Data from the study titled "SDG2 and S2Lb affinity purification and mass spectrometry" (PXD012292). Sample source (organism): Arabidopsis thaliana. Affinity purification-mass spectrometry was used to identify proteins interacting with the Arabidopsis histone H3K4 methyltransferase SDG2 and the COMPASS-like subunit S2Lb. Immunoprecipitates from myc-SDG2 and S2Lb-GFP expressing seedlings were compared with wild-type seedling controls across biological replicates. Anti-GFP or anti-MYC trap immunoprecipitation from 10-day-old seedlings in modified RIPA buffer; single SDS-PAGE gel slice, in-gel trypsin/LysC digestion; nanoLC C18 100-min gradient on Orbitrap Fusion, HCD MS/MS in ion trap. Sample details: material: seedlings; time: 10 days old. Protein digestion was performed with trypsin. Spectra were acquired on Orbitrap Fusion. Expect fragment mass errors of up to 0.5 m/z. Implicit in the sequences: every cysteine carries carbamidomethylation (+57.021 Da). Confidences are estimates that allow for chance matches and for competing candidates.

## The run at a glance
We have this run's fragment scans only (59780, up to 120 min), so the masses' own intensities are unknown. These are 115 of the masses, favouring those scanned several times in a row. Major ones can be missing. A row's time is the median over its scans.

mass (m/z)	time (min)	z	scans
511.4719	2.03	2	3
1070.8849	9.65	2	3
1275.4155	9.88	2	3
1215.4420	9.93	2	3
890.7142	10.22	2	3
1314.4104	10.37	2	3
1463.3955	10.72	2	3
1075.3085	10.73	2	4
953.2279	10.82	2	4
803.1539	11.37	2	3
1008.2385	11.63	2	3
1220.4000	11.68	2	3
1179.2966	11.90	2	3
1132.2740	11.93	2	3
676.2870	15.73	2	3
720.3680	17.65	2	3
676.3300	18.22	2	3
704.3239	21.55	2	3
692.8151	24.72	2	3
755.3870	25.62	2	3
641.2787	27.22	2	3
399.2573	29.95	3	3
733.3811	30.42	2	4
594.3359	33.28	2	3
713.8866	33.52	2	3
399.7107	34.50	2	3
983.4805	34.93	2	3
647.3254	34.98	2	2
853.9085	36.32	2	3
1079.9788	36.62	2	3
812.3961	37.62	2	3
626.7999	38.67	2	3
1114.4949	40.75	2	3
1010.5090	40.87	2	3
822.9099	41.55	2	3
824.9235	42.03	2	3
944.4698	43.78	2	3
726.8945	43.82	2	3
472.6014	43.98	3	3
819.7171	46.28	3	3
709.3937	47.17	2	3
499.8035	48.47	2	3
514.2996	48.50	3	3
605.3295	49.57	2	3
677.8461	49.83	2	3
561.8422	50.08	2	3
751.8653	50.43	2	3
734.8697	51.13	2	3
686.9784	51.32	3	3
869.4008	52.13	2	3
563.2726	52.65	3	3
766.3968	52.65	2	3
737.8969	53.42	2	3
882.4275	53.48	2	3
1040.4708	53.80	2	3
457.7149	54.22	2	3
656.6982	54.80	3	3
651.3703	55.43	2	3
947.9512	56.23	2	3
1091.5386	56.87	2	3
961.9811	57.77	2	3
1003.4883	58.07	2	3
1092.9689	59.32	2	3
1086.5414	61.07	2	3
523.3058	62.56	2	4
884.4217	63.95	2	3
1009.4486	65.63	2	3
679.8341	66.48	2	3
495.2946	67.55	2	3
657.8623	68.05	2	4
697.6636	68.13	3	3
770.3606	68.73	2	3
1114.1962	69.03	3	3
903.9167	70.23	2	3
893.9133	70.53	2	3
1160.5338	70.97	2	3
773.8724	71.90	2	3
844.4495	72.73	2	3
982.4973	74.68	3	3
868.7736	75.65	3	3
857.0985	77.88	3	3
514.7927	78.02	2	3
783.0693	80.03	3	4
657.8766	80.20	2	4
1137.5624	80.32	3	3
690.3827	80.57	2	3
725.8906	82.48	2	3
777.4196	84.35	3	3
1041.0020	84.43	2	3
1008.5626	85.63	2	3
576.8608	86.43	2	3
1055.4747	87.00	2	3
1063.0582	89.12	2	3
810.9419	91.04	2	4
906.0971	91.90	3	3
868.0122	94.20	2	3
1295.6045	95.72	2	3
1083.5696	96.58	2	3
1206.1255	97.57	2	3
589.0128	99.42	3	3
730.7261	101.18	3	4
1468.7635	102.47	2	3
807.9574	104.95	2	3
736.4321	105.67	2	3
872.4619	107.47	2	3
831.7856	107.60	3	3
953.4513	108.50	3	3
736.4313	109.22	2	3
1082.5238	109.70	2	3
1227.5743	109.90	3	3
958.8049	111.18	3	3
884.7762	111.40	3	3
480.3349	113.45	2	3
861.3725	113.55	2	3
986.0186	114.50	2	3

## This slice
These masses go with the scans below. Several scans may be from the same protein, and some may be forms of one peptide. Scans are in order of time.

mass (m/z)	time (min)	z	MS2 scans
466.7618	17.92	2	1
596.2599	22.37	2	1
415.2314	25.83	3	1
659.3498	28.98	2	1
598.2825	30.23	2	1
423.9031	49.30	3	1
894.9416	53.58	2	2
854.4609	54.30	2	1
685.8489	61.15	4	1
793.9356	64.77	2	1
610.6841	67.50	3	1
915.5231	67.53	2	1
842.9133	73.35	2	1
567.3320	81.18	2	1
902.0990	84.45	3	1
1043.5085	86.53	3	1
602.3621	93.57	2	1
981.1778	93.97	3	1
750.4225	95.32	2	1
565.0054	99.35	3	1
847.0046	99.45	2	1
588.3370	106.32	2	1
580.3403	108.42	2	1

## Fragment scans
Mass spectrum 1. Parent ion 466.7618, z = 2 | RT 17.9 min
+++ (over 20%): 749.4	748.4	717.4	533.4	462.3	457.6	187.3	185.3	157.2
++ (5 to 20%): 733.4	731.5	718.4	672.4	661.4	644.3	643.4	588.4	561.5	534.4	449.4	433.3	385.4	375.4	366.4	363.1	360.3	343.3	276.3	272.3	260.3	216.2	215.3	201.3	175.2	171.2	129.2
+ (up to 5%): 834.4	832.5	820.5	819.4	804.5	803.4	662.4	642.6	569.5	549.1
ID: AISQASVTR, 99%
From: Phosphatidate phosphatase PAH2 (PAH2, Q9FMN2)
Marked peaks:
- 748.4: y7
- 157.2: a2
- 533.4: y5
- 749.4: y7 isotope
- 185.3: b2
- 462.3: y4
- 661.4: y6
- 175.2: y1
- 534.4: y5 isotope
- 731.5: y7-NH3
- 375.4: y3
- 272.3: b3
- 644.3: y6-NH3
- 276.3: y2
- 643.4: y6-H2O
- 662.4: y6 isotope

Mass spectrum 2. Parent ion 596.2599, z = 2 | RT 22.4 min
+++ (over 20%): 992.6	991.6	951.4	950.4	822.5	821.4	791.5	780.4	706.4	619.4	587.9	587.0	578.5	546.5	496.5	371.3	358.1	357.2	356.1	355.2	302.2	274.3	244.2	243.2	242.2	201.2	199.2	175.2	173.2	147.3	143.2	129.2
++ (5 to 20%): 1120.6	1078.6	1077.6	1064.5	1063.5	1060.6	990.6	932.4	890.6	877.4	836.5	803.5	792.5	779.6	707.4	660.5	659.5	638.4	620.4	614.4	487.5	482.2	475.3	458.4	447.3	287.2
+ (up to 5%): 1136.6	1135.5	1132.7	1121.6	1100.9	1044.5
ID: AGLEDSDDDVR, 99%
From: TATA-binding protein-associated factor BTAF1 (BTAF1, B5BT18)
Marked peaks:
- 821.4: y7
- 587.0: precursor-H2O^2
- 950.4: y8
- 274.3: y2
- 706.4: y6
- 129.2: b2
- 242.2: b3
- 951.4: y8 isotope
- 822.5: y7 isotope
- 175.2: y1
- 371.3: b4
- 619.4: y5
- 932.4: y8-H2O
- 707.4: y6 isotope
- 620.4: y5 isotope
- 1063.5: y9
- 1120.6: y10
- 1121.6: y10 isotope

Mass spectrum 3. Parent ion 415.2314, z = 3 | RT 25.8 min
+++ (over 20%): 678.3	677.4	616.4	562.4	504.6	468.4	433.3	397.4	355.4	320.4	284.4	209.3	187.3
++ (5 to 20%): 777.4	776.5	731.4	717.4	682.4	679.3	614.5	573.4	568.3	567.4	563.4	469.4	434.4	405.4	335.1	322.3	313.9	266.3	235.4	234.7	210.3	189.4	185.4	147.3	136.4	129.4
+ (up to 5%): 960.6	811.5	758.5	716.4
ID: RYLEDVIAHK, 99%
From: Large ribosomal subunit protein uL22z (RPL17A, Q93VI3) (or a close relative)
Marked peaks:
- 677.4: b5
- 468.4: y4
- 433.3: b3
- 678.3: b5 isotope
- 355.4: y3
- 284.4: y5^2 or y2
- 397.4: y7-H2O^2
- 562.4: b4
- 320.4: b2
- 776.5: b6
- 405.4: a3
- 266.3: y2-H2O
- 469.4: y4 isotope
- 147.3: y1
- 434.4: b3 isotope
- 234.7: y4^2
- 682.4: y6
- 777.4: b6 isotope
- 567.4: y5
- 563.4: b4 isotope
- 758.5: b6-H2O
- 960.6: b8
- 811.5: y7

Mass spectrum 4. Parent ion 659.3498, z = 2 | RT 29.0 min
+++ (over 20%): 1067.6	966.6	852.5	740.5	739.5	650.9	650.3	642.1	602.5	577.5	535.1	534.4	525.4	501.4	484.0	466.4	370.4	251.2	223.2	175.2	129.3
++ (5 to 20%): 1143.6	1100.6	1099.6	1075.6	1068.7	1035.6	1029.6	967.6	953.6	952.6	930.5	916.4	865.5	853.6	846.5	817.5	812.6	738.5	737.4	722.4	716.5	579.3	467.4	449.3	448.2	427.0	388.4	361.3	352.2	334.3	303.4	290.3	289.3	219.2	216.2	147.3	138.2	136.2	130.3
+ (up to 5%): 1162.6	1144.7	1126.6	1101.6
ID: SYTNLHTLVNR, 99%
From: Phosphatidate phosphatase PAH2 (PAH2, Q9FMN2)
Marked peaks:
- 739.5: y6
- 650.3: precursor-H2O^2
- 602.5: y5
- 534.4: y9^2
- 223.2: a2
- 740.5: y6 isotope
- 251.2: b2
- 1067.6: y9
- 484.0: y8^2
- 466.4: b4
- 501.4: y4
- 175.2: y1
- 852.5: y7
- 966.6: y8
- 370.4: y6^2 or y3-H2O
- 579.3: b5
- 1068.7: y9 isotope
- 388.4: y3
- 448.2: b4-H2O
- 716.5: b6
- 427.0: y7^2
- 289.3: y2
- 136.2: immonium Y
- 352.2: b3
- 967.6: y8 isotope
- 853.6: y7 isotope
- 722.4: y6-NH3
- 817.5: b7
- 467.4: b4 isotope
- 1029.6: b9
- 930.5: b8
- 1143.6: b10
- 1144.7: b10 isotope
- 1126.6: b10-NH3

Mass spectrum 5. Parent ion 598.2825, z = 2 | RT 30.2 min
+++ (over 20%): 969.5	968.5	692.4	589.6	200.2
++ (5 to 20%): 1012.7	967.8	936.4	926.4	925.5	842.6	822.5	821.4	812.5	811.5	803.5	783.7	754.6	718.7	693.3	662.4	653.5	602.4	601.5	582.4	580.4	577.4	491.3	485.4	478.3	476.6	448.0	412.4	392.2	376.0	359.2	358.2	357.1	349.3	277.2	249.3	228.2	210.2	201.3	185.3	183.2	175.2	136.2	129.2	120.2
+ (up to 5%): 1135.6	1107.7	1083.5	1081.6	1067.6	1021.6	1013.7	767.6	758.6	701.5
ID: QVFEDVESSR, 99%
From: TATA-binding protein-associated factor BTAF1 (BTAF1, B5BT18)
Marked peaks:
- 589.6: precursor-H2O^2
- 968.5: y8
- 200.2: a2
- 969.5: y8 isotope
- 692.4: y6
- 821.4: y7
- 478.3: y4
- 228.2: b2
- 577.4: y5
- 175.2: y1
- 358.2: b3-NH3
- 120.2: immonium F
- 693.3: y6 isotope
- 210.2: b2-H2O
- 357.1: b3-H2O
- 349.3: y3
- 803.5: y7-H2O
- 822.5: y7 isotope
- 701.5: b6-NH3
- 1067.6: y9
- 1021.6: b9

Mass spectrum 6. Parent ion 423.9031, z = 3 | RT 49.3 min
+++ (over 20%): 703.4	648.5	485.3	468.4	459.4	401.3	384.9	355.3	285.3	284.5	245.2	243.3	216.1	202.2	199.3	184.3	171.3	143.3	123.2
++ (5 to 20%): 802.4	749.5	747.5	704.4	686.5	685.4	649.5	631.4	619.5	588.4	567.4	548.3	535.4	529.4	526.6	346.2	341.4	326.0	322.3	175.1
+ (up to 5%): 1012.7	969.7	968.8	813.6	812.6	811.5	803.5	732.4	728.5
Compared with scan 3, this peptide measures about 26.02 Da heavier. The peaks in common include that scan's y3, y4, y5 and y7. Shifted by that mass: scan 3's b2 to 346.2, b3 to 459.4, b4 to 588.4, b5 to 703.4, b6 to 802.4.
ID: [Delta:H(2)C(2)]-RYLEDVIAHK, 75%
From: Large ribosomal subunit protein uL22z (RPL17A, Q93VI3) (or a close relative), if the peptide is right
Marked peaks:
- 284.5: y5^2
- 703.4: b5
- 468.4: y4
- 355.3: y3
- 459.4: b3
- 346.2: b2
- 704.4: b5 isotope
- 685.4: b5-H2O
- 588.4: b4
- 567.4: y5
- 802.4: b6
- 535.4: y9-H2O^2
- 686.5: b5-H2O isotope
- 803.5: b6 isotope
- 811.5: y7
- 812.6: y7 isotope

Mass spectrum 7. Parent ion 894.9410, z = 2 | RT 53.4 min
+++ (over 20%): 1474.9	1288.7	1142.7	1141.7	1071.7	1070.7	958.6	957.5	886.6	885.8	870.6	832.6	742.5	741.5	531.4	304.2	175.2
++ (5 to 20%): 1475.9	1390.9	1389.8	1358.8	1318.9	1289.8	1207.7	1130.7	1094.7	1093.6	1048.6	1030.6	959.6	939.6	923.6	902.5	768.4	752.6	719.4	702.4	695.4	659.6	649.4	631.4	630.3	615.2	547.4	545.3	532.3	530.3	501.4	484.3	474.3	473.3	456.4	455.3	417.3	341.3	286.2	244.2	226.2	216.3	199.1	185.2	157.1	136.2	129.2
ID: GVENTM[Oxidation]ALSEPINIER, 99%
From: Phosphatidate phosphatase PAH2 (PAH2, Q9FMN2)
Marked peaks:
- 957.5: y8
- 741.5: y6
- 1070.7: y9
- 1141.7: y10
- 958.6: y8 isotope
- 870.6: y7
- 1071.7: y9 isotope
- 742.5: y6 isotope
- 832.6: b8
- 1288.7: y11
- 1142.7: y10 isotope
- 531.4: y4
- 304.2: y2
- 175.2: y1
- 129.2: a2
- 1289.8: y11 isotope
- 702.4: b7-NH3
- 501.4: b5
- 695.4: y12^2
- 417.3: y3
- 752.6: y13^2
- 719.4: b7
- 157.1: b2
- 630.3: b6-H2O
- 1048.6: b10
- 939.6: y8-H2O
- 473.3: a5
- 532.3: y4 isotope
- 1390.9: y12 isotope
- 902.5: b9-NH3
- 484.3: b5-NH3
- 286.2: b3
- 1389.8: y12

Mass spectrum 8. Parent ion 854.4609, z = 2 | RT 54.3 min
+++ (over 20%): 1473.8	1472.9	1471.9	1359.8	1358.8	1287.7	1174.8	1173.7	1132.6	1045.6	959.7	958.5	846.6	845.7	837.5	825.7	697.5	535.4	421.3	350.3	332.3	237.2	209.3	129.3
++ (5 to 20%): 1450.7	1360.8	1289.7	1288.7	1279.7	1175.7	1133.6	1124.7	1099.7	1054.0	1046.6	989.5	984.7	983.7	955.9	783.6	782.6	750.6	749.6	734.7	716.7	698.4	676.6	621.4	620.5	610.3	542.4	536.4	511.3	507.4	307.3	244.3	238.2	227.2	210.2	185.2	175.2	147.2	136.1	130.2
ID: HVIANPEVVELSLCK, 99%
From: Phosphatidate phosphatase PAH2 (PAH2, Q9FMN2)
Marked peaks:
- 237.2: b2
- 209.3: a2
- 1471.9: y13
- 1173.7: y10
- 845.7: precursor-H2O^2
- 535.4: b5
- 1472.9: y13 isotope
- 1174.8: y10 isotope
- 350.3: b3
- 332.3: b3-H2O
- 1359.8: y12 isotope
- 1358.8: y12
- 421.3: b4
- 1287.7: y11
- 129.3: y1-H2O
- 147.2: y1
- 507.4: y4
- 307.3: y2
- 536.4: b5 isotope
- 620.5: y5

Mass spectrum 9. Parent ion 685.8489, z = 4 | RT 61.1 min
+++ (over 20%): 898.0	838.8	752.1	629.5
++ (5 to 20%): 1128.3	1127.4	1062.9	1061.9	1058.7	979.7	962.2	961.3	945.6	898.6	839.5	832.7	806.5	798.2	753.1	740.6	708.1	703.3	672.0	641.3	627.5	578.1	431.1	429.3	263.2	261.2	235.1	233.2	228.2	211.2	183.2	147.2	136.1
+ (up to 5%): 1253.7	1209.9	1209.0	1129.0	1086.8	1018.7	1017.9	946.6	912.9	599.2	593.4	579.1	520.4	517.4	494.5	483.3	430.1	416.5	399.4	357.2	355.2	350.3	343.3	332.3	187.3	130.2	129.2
ID: INPYMSNPCHIELILSEKEEPVK, 99%
From: Large ribosomal subunit protein uL22z (RPL17A, Q93VI3) (or a close relative)
Marked peaks:
- 838.8: y21^3
- 752.1: y19^3
- 1127.4: y19^2
- 961.3: y16^2
- 898.6: b15^2
- 228.2: b2
- 806.5: y20^3
- 641.3: y16^3
- 136.1: immonium Y
- 1061.9: y18^2 or b18-H2O^2
- 211.2: b2-NH3
- 945.6: y8
- 147.2: y1
- 1058.7: y9
- 343.3: y3
- 129.2: y1-H2O
- 946.6: y8 isotope

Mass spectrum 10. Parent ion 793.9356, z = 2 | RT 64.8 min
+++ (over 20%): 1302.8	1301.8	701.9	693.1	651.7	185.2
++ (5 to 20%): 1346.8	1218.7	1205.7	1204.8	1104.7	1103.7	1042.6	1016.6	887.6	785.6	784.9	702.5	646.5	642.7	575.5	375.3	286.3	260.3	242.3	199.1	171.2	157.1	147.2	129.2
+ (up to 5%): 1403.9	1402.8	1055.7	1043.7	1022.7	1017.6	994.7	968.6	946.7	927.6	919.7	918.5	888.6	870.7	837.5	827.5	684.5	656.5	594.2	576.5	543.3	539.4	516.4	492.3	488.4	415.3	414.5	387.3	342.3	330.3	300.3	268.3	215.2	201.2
ID: ALTPTSEQLASLDLK, 99%
From: Phosphatidate phosphatase PAH2 (PAH2, Q9FMN2)
Marked peaks:
- 651.7: y12^2
- 1301.8: y12
- 185.2: b2
- 1302.8: y12 isotope
- 693.1: y13-H2O^2
- 701.9: y13^2
- 1103.7: y10
- 286.3: b3
- 157.1: a2
- 784.9: precursor-H2O^2
- 260.3: y2
- 646.5: y6
- 1204.8: y11
- 1104.7: y10 isotope
- 575.5: y5
- 147.2: y1
- 242.3: y2-H2O
- 1205.7: y11 isotope
- 887.6: y8
- 129.2: y1-H2O
- 375.3: y3
- 1016.6: y9
- 268.3: b3-H2O
- 888.6: y8 isotope
- 1402.8: y13
- 488.4: y4
- 1017.6: y9 isotope
- 1403.9: y13 isotope
- 576.5: y5 isotope
- 994.7: b10-H2O

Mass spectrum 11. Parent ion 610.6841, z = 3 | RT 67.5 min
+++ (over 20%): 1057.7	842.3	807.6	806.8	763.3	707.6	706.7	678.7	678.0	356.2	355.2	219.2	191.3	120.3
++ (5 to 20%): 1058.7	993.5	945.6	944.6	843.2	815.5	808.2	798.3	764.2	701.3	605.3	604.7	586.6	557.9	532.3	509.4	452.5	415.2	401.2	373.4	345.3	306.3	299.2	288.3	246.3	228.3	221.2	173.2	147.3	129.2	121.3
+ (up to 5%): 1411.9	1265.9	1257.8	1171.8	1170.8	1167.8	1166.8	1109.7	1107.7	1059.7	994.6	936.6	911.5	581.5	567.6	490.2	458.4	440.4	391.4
ID: FASLGPSILENDKLVVK, 99%
From: Phosphatidate phosphatase PAH2 (PAH2, Q9FMN2)
Marked peaks:
- 706.7: y13^2
- 806.8: y15^2
- 191.3: a2
- 120.3: immonium F
- 219.2: b2
- 842.3: y16^2
- 763.3: y14^2
- 678.0: y12^2 or b13-H2O^2
- 1057.7: y9
- 306.3: b3
- 944.6: y8
- 173.2: y3^2
- 246.3: y2
- 288.3: b3-H2O
- 147.3: y1
- 129.2: y1-H2O
- 1058.7: y9 isotope
- 228.3: y2-H2O
- 586.6: y5
- 815.5: y7
- 945.6: y8 isotope
- 401.2: b4-H2O
- 345.3: y3
- 458.4: y4
- 440.4: y4-H2O
- 1170.8: y10
- 1411.9: y13
- 1257.8: y11
- 1171.8: y10 isotope

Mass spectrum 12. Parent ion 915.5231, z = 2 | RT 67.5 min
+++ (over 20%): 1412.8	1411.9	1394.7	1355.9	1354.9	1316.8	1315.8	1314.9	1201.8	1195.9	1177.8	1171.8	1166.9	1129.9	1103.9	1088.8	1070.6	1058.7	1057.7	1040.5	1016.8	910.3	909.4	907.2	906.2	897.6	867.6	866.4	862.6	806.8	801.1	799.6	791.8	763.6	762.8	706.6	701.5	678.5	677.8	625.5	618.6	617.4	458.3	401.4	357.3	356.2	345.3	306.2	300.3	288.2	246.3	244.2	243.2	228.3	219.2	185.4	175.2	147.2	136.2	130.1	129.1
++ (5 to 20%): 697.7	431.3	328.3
The same neutral mass as scan 11, in a different charge state and at about the same time. Shared peaks include that scan's b3, y1, y2, y3, y9, y13, y13^2 and y15^2.
ID: FASLGPSILENDKLVVK, 99%
From: Phosphatidate phosphatase PAH2 (PAH2, Q9FMN2)
Marked peaks:
- 706.6: y13^2
- 906.2: precursor-H2O^2
- 1354.9: y12
- 1411.9: y13
- 806.8: y15^2
- 1057.7: y9
- 306.2: b3
- 129.1: y1-H2O
- 1412.8: y13 isotope
- 147.2: y1
- 1355.9: y12 isotope
- 701.5: y6
- 1058.7: y9 isotope
- 458.3: y4 or b5-H2O
- 219.2: b2
- 228.3: y2-H2O
- 288.2: b3-H2O
- 401.4: b4-H2O
- 345.3: y3
- 246.3: y2
- 697.7: y13-H2O^2
- 328.3: y3-NH3

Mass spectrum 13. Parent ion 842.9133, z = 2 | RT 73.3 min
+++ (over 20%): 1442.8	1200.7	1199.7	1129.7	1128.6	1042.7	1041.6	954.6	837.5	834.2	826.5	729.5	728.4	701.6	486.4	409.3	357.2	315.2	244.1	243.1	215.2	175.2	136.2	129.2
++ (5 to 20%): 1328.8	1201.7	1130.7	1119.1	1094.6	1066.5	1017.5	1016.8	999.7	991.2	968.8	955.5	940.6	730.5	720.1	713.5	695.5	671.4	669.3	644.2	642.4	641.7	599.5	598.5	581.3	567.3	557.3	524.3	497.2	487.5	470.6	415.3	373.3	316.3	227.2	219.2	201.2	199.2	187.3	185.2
ID: LENEASSILGFDYAR, 99%
From: TATA-binding protein-associated factor BTAF1 (BTAF1, B5BT18)
Marked peaks:
- 728.4: y6
- 1128.6: y10
- 1199.7: y11
- 1129.7: y10 isotope
- 1041.6: y9
- 1200.7: y11 isotope
- 729.5: y6 isotope
- 1042.7: y9 isotope
- 834.2: precursor-H2O^2
- 954.6: y8
- 215.2: a2
- 136.2: immonium Y
- 243.1: b2
- 409.3: y3
- 175.2: y1
- 486.4: b4
- 357.2: b3
- 1442.8: y13
- 826.5: b8-H2O
- 524.3: y4
- 671.4: y5
- 955.5: y8 isotope
- 1328.8: y12
- 557.3: b5
- 940.6: b9-NH3

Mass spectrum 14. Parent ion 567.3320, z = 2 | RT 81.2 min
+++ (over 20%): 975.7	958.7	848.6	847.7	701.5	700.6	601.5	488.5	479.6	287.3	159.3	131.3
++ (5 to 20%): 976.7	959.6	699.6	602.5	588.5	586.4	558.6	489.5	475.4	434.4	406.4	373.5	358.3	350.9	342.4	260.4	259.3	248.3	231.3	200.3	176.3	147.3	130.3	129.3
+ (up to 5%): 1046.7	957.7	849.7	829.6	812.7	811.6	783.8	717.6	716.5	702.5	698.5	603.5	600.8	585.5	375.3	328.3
ID: SAQFVLDLLK, 99%
From: Large ribosomal subunit protein uL22z (RPL17A, Q93VI3) (or a close relative)
Marked peaks:
- 479.6: y8-H2O^2
- 847.7: y7
- 700.6: y6
- 601.5: y5
- 848.6: y7 isotope
- 159.3: b2
- 488.5: y4
- 131.3: a2
- 287.3: b3
- 975.7: y8
- 958.7: y8-NH3
- 701.5: y6 isotope
- 373.5: y3
- 602.5: y5 isotope
- 976.7: y8 isotope
- 147.3: y1
- 959.6: y8-NH3 isotope
- 434.4: b4
- 260.4: y2
- 489.5: y4 isotope
- 129.3: y1-H2O
- 350.9: y6^2
- 558.6: precursor-H2O^2
- 406.4: a4
- 259.3: a3
- 957.7: y8-H2O
- 829.6: y7-H2O

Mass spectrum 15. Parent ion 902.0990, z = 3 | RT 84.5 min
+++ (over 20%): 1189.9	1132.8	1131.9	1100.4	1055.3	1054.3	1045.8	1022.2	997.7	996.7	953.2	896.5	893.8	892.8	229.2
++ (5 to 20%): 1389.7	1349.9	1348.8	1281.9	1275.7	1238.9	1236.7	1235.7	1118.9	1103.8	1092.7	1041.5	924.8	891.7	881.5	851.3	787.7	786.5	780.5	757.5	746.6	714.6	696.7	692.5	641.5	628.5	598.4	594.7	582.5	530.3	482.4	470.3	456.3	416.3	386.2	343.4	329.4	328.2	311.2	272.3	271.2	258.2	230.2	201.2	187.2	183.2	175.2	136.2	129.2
ID: IDVNGVDSGFNM[Oxidation]YLAHTGQAYFLR, 99%
From: Phosphatidate phosphatase PAH2 (PAH2, Q9FMN2)
Marked peaks:
- 1054.3: y18^2 or b20^2
- 996.7: y17^2
- 953.2: y16^2
- 229.2: b2
- 896.5: precursor-H2O^3
- 1103.8: y19^2
- 1092.7: y9
- 924.8: y15^2
- 851.3: y14^2
- 136.2: immonium Y
- 175.2: y1
- 271.2: y2-NH3
- 328.2: b3
- 201.2: a2
- 598.4: y4 or b6
- 1238.9: y22^2
- 780.5: y6-NH3
- 482.4: b5-NH3
- 582.5: y10^2

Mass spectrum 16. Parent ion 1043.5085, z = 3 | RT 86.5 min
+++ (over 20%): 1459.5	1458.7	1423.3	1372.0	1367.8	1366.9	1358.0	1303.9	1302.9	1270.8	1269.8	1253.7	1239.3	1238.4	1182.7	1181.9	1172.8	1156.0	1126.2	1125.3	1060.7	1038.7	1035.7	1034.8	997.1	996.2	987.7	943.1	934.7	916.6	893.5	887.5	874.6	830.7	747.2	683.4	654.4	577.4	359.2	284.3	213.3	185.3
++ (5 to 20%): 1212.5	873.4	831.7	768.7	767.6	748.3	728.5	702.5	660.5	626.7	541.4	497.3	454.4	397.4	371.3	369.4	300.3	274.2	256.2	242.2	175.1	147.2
ID: LVALQEILEECGIGSDASSSDGTLSVGQHR, 90%
From: TATA-binding protein-associated factor BTAF1 (BTAF1, B5BT18)
Marked peaks:
- 1181.9: y23^2
- 1125.3: y22^2
- 1302.9: y25^2
- 1238.4: y24^2
- 284.3: b3
- 1060.7: y21^2
- 996.2: y20^2
- 185.3: a2
- 1366.9: y26^2
- 213.3: b2
- 934.7: b18-H2O^2
- 1172.8: y23-H2O^2
- 1458.7: y28^2
- 830.7: y17^2
- 887.5: y18^2
- 1423.3: y27^2
- 654.4: b6
- 683.4: y6
- 497.3: y4
- 767.6: b7
- 256.2: a3
- 397.4: b4
- 175.1: y1

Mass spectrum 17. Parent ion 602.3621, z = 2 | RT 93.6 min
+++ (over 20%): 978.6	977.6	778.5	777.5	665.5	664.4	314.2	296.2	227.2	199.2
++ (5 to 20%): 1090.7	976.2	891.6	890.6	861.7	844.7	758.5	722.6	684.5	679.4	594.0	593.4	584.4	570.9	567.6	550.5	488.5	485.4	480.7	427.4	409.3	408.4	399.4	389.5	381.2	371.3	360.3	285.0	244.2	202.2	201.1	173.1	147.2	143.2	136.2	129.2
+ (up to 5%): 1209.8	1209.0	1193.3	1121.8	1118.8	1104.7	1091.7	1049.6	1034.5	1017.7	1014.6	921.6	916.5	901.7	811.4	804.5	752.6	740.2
ID: LLSLLPCIFK, 99%
From: TATA-binding protein-associated factor BTAF1 (BTAF1, B5BT18)
Marked peaks:
- 977.6: y8
- 199.2: a2
- 664.4: y5
- 978.6: y8 isotope
- 227.2: b2
- 777.5: y6
- 665.5: y5 isotope
- 314.2: b3
- 296.2: b3-H2O
- 890.6: y7
- 409.3: b4-H2O
- 593.4: precursor-H2O^2
- 147.2: y1
- 129.2: y1-H2O
- 427.4: b4
- 1090.7: y9
- 399.4: a4
- 1091.7: y9 isotope

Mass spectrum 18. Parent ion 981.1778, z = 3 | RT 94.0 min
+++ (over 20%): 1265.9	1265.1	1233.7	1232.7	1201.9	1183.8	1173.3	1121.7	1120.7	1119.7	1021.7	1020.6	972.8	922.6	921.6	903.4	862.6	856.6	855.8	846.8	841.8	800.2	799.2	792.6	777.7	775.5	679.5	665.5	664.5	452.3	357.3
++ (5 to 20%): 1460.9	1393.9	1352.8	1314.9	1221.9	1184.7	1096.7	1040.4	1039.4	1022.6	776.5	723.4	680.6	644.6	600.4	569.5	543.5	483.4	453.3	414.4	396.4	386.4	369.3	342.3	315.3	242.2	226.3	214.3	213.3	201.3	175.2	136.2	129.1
ID: GVGTVSGPFHPFGGAIDIIVVEQPDGTFK, 90%
From: Phosphatidate phosphatase PAH2 (PAH2, Q9FMN2)
Marked peaks:
- 1119.7: y10
- 799.2: b17^2
- 1120.7: y10 isotope
- 1020.6: y9
- 664.5: y6
- 921.6: y8
- 1021.7: y9 isotope
- 855.8: b18^2
- 922.6: y8 isotope
- 1232.7: y11
- 665.5: y6 isotope
- 792.6: y7
- 775.5: y7-NH3
- 1233.7: y11 isotope
- 1183.8: b12 or y22-H2O^2
- 452.3: y4
- 214.3: b3
- 129.1: a2 or y1-H2O
- 315.3: b4
- 776.5: y7-NH3 isotope
- 396.4: b5-H2O
- 414.4: b5
- 386.4: a5
- 483.4: b6-H2O
- 1460.9: y13

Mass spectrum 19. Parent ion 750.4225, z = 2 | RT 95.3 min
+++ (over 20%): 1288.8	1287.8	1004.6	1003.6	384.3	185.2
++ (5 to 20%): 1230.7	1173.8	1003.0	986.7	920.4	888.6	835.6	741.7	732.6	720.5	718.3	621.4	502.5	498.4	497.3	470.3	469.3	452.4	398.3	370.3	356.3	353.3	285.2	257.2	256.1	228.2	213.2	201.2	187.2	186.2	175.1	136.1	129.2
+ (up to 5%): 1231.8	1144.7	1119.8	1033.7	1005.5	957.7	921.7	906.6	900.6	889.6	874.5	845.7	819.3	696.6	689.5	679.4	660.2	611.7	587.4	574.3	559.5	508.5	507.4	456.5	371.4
ID: VLGGGLPADVFLWR, 99%
From: Reticulon-like protein B6 (RTNLB6, Q6DBN4)
Marked peaks:
- 1003.6: y8
- 1004.6: y8 isotope
- 1287.8: y12
- 185.2: a2
- 1288.8: y12 isotope
- 384.3: b5
- 469.3: a6
- 502.5: y8^2
- 213.2: b2
- 497.3: b6
- 1173.8: y10
- 356.3: a5
- 175.1: y1
- 720.5: y5
- 1230.7: y11
- 835.6: y6
- 888.6: y7-H2O
- 621.4: y4
- 1231.8: y11 isotope
- 906.6: y7
- 587.4: y10^2

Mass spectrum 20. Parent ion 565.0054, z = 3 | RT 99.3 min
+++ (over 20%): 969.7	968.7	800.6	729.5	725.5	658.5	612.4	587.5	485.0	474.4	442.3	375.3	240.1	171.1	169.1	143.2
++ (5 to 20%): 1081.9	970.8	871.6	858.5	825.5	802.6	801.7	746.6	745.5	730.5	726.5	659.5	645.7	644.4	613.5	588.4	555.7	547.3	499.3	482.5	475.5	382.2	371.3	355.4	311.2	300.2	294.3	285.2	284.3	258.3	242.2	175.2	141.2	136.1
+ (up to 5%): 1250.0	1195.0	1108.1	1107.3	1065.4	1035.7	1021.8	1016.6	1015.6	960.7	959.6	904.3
ID: AVAADALIPAAAAIVSLR, 99%
From: TATA-binding protein-associated factor BTAF1 (BTAF1, B5BT18)
Marked peaks:
- 485.0: y10^2
- 968.7: y10
- 969.7: y10 isotope
- 587.5: y5
- 474.4: y4
- 143.2: a2
- 658.5: y6
- 171.1: b2
- 612.4: b7
- 800.6: y8
- 729.5: y7
- 375.3: y3
- 725.5: b8
- 475.5: y4 isotope
- 871.6: y9
- 499.3: b6
- 588.4: y5 isotope
- 801.7: y8 isotope
- 659.5: y6 isotope
- 242.2: b3
- 175.2: y1
- 285.2: a4
- 613.5: b7 isotope
- 294.3: y5^2
- 1035.7: b12

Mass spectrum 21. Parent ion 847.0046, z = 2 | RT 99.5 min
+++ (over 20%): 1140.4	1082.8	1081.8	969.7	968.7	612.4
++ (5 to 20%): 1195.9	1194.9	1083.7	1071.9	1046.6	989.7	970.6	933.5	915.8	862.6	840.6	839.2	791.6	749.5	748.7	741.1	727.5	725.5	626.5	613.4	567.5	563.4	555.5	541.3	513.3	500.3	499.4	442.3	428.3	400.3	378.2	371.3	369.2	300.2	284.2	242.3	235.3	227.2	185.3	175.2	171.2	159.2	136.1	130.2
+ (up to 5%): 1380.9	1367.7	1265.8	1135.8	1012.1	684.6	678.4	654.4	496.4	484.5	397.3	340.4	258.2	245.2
The same neutral mass as scan 20, in a different charge state and at about the same time. The peaks in common include that scan's b2, b3, b6, b7, b8, y1 and y10.
ID: AVAADALIPAAAAIVSLR, 90%
From: TATA-binding protein-associated factor BTAF1 (BTAF1, B5BT18)
Marked peaks:
- 968.7: y10
- 969.7: y10 isotope
- 612.4: b7
- 1081.8: y11
- 613.4: b7 isotope
- 499.4: b6
- 242.3: b3
- 725.5: b8
- 541.3: y11^2
- 1194.9: y12
- 428.3: b5
- 400.3: a5
- 171.2: b2
- 175.2: y1
- 1265.8: y13
- 1380.9: y14

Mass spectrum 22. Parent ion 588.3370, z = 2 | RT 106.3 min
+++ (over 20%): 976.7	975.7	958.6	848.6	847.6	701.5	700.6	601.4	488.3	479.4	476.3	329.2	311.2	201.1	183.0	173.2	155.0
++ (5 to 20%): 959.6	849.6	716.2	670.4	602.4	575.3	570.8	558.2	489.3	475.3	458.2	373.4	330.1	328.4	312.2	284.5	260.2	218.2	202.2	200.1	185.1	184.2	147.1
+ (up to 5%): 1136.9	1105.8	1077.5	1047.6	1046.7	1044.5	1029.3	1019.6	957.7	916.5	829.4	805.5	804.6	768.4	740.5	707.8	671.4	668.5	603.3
Against scan 14, this peptide measures about 42.01 Da heavier. Shared peaks include scan 14's y1, y2, y3, y4, y5, y6, y7 and y8. Moved by the same mass: scan 14's b2 to 201.1, b3 to 329.2, b4 to 476.3.
ID: [Acetyl]-SAQFVLDLLK, 55%
From: Large ribosomal subunit protein uL22z (RPL17A, Q93VI3) (or a close relative), if the peptide is right
Marked peaks:
- 847.6: y7
- 183.0: b2-H2O
- 848.6: y7 isotope
- 173.2: a2
- 975.7: y8
- 700.6: y6
- 601.4: y5
- 958.6: y8-NH3
- 329.2: b3
- 479.4: y8-H2O^2
- 201.1: b2
- 976.7: y8 isotope
- 488.3: y4
- 701.5: y6 isotope
- 476.3: b4
- 311.2: b3-H2O
- 147.1: y1
- 602.4: y5 isotope
- 373.4: y3
- 959.6: y8-NH3 isotope
- 458.2: b4-H2O
- 575.3: b5
- 260.2: y2
- 558.2: b5-NH3
- 670.4: b6-H2O
- 957.7: y8-H2O
- 916.5: b8
- 1046.7: y9

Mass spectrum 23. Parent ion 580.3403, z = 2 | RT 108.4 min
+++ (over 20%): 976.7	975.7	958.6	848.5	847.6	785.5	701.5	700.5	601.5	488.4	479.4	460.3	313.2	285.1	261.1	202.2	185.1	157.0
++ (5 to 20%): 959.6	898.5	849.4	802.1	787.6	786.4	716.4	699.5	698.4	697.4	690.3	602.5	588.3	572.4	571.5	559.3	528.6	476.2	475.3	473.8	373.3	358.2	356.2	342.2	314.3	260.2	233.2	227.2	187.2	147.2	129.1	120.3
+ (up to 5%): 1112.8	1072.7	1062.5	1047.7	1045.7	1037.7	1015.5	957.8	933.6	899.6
Relative to scan 14, the neutral mass is about 26.02 Da heavier. Recurring here: scan 14's y1, y2, y3, y4, y5, y6, y7 and y8. Shifted by that mass: scan 14's b2 to 185.1, b3 to 313.2, b4 to 460.3.
ID: [Delta:H(2)C(2)]-SAQFVLDLLK, 80%
From: Large ribosomal subunit protein uL22z (RPL17A, Q93VI3) (or a close relative), if the peptide is right
Marked peaks:
- 847.6: y7
- 157.0: a2
- 313.2: b3
- 185.1: b2
- 975.7: y8
- 848.5: y7 isotope
- 958.6: y8-NH3
- 700.5: y6
- 601.5: y5
- 479.4: y8-H2O^2
- 976.7: y8 isotope
- 701.5: y6 isotope
- 488.4: y4
- 460.3: b4
- 285.1: a3
- 571.5: precursor-H2O^2
- 959.6: y8-NH3 isotope
- 147.2: y1
- 373.3: y3
- 260.2: y2
- 559.3: b5
- 356.2: y3-NH3
- 129.1: y1-H2O
- 602.5: y5 isotope

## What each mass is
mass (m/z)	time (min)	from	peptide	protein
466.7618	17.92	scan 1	AISQASVTR	PAH2
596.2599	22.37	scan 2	AGLEDSDDDVR	BTAF1
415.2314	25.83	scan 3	RYLEDVIAHK	RPL17A (or a close relative)
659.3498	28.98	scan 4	SYTNLHTLVNR	PAH2
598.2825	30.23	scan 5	QVFEDVESSR	BTAF1
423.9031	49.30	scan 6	[Delta:H(2)C(2)]-RYLEDVIAHK (uncertain)	RPL17A (or a close relative), if the peptide is right
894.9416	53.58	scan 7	GVENTM[Oxidation]ALSEPINIER	PAH2
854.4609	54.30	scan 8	HVIANPEVVELSLCK	PAH2
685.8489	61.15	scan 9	INPYMSNPCHIELILSEKEEPVK	RPL17A (or a close relative)
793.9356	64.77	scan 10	ALTPTSEQLASLDLK	PAH2
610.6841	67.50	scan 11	FASLGPSILENDKLVVK	PAH2
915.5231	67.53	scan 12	FASLGPSILENDKLVVK	PAH2
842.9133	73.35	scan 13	LENEASSILGFDYAR	BTAF1
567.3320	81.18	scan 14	SAQFVLDLLK	RPL17A (or a close relative)
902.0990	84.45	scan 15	IDVNGVDSGFNM[Oxidation]YLAHTGQAYFLR	PAH2
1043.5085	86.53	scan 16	LVALQEILEECGIGSDASSSDGTLSVGQHR	BTAF1
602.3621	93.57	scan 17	LLSLLPCIFK	BTAF1
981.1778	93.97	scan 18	GVGTVSGPFHPFGGAIDIIVVEQPDGTFK	PAH2
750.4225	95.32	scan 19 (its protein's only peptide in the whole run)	VLGGGLPADVFLWR	RTNLB6 (rests on one peptide)
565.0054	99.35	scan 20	AVAADALIPAAAAIVSLR	BTAF1
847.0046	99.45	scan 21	AVAADALIPAAAAIVSLR	BTAF1
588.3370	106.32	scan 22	[Acetyl]-SAQFVLDLLK (uncertain)	RPL17A (or a close relative), if the peptide is right
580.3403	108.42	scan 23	[Delta:H(2)C(2)]-SAQFVLDLLK (uncertain)	RPL17A (or a close relative), if the peptide is right

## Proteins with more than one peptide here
- Scans 1, 4, 7, 8, 10, 11, 12, 15 and 18: 8 peptides of Phosphatidate phosphatase PAH2 (PAH2, Q9FMN2). These scans cover residues 14-42, 66-89, 440-455, 532-546, 572-588, 683-697, 782-790 and 893-903 of its 930 residues.
- Scans 2, 5, 13, 16, 17, 20 and 21: 6 peptides of TATA-binding protein-associated factor BTAF1 (BTAF1, B5BT18). These scans cover residues 595-623, 845-859, 1055-1064, 1290-1299 and 1803-1832 of its 2045 residues.
- Scans 3, 9 and 14: 3 peptides of Large ribosomal subunit protein uL22z (RPL17A, Q93VI3). These scans cover residues 46-55, 88-97 and 137-159 of its 176 residues. Each could also come from a close relative. Scans 6, 22 and 23 may belong here too.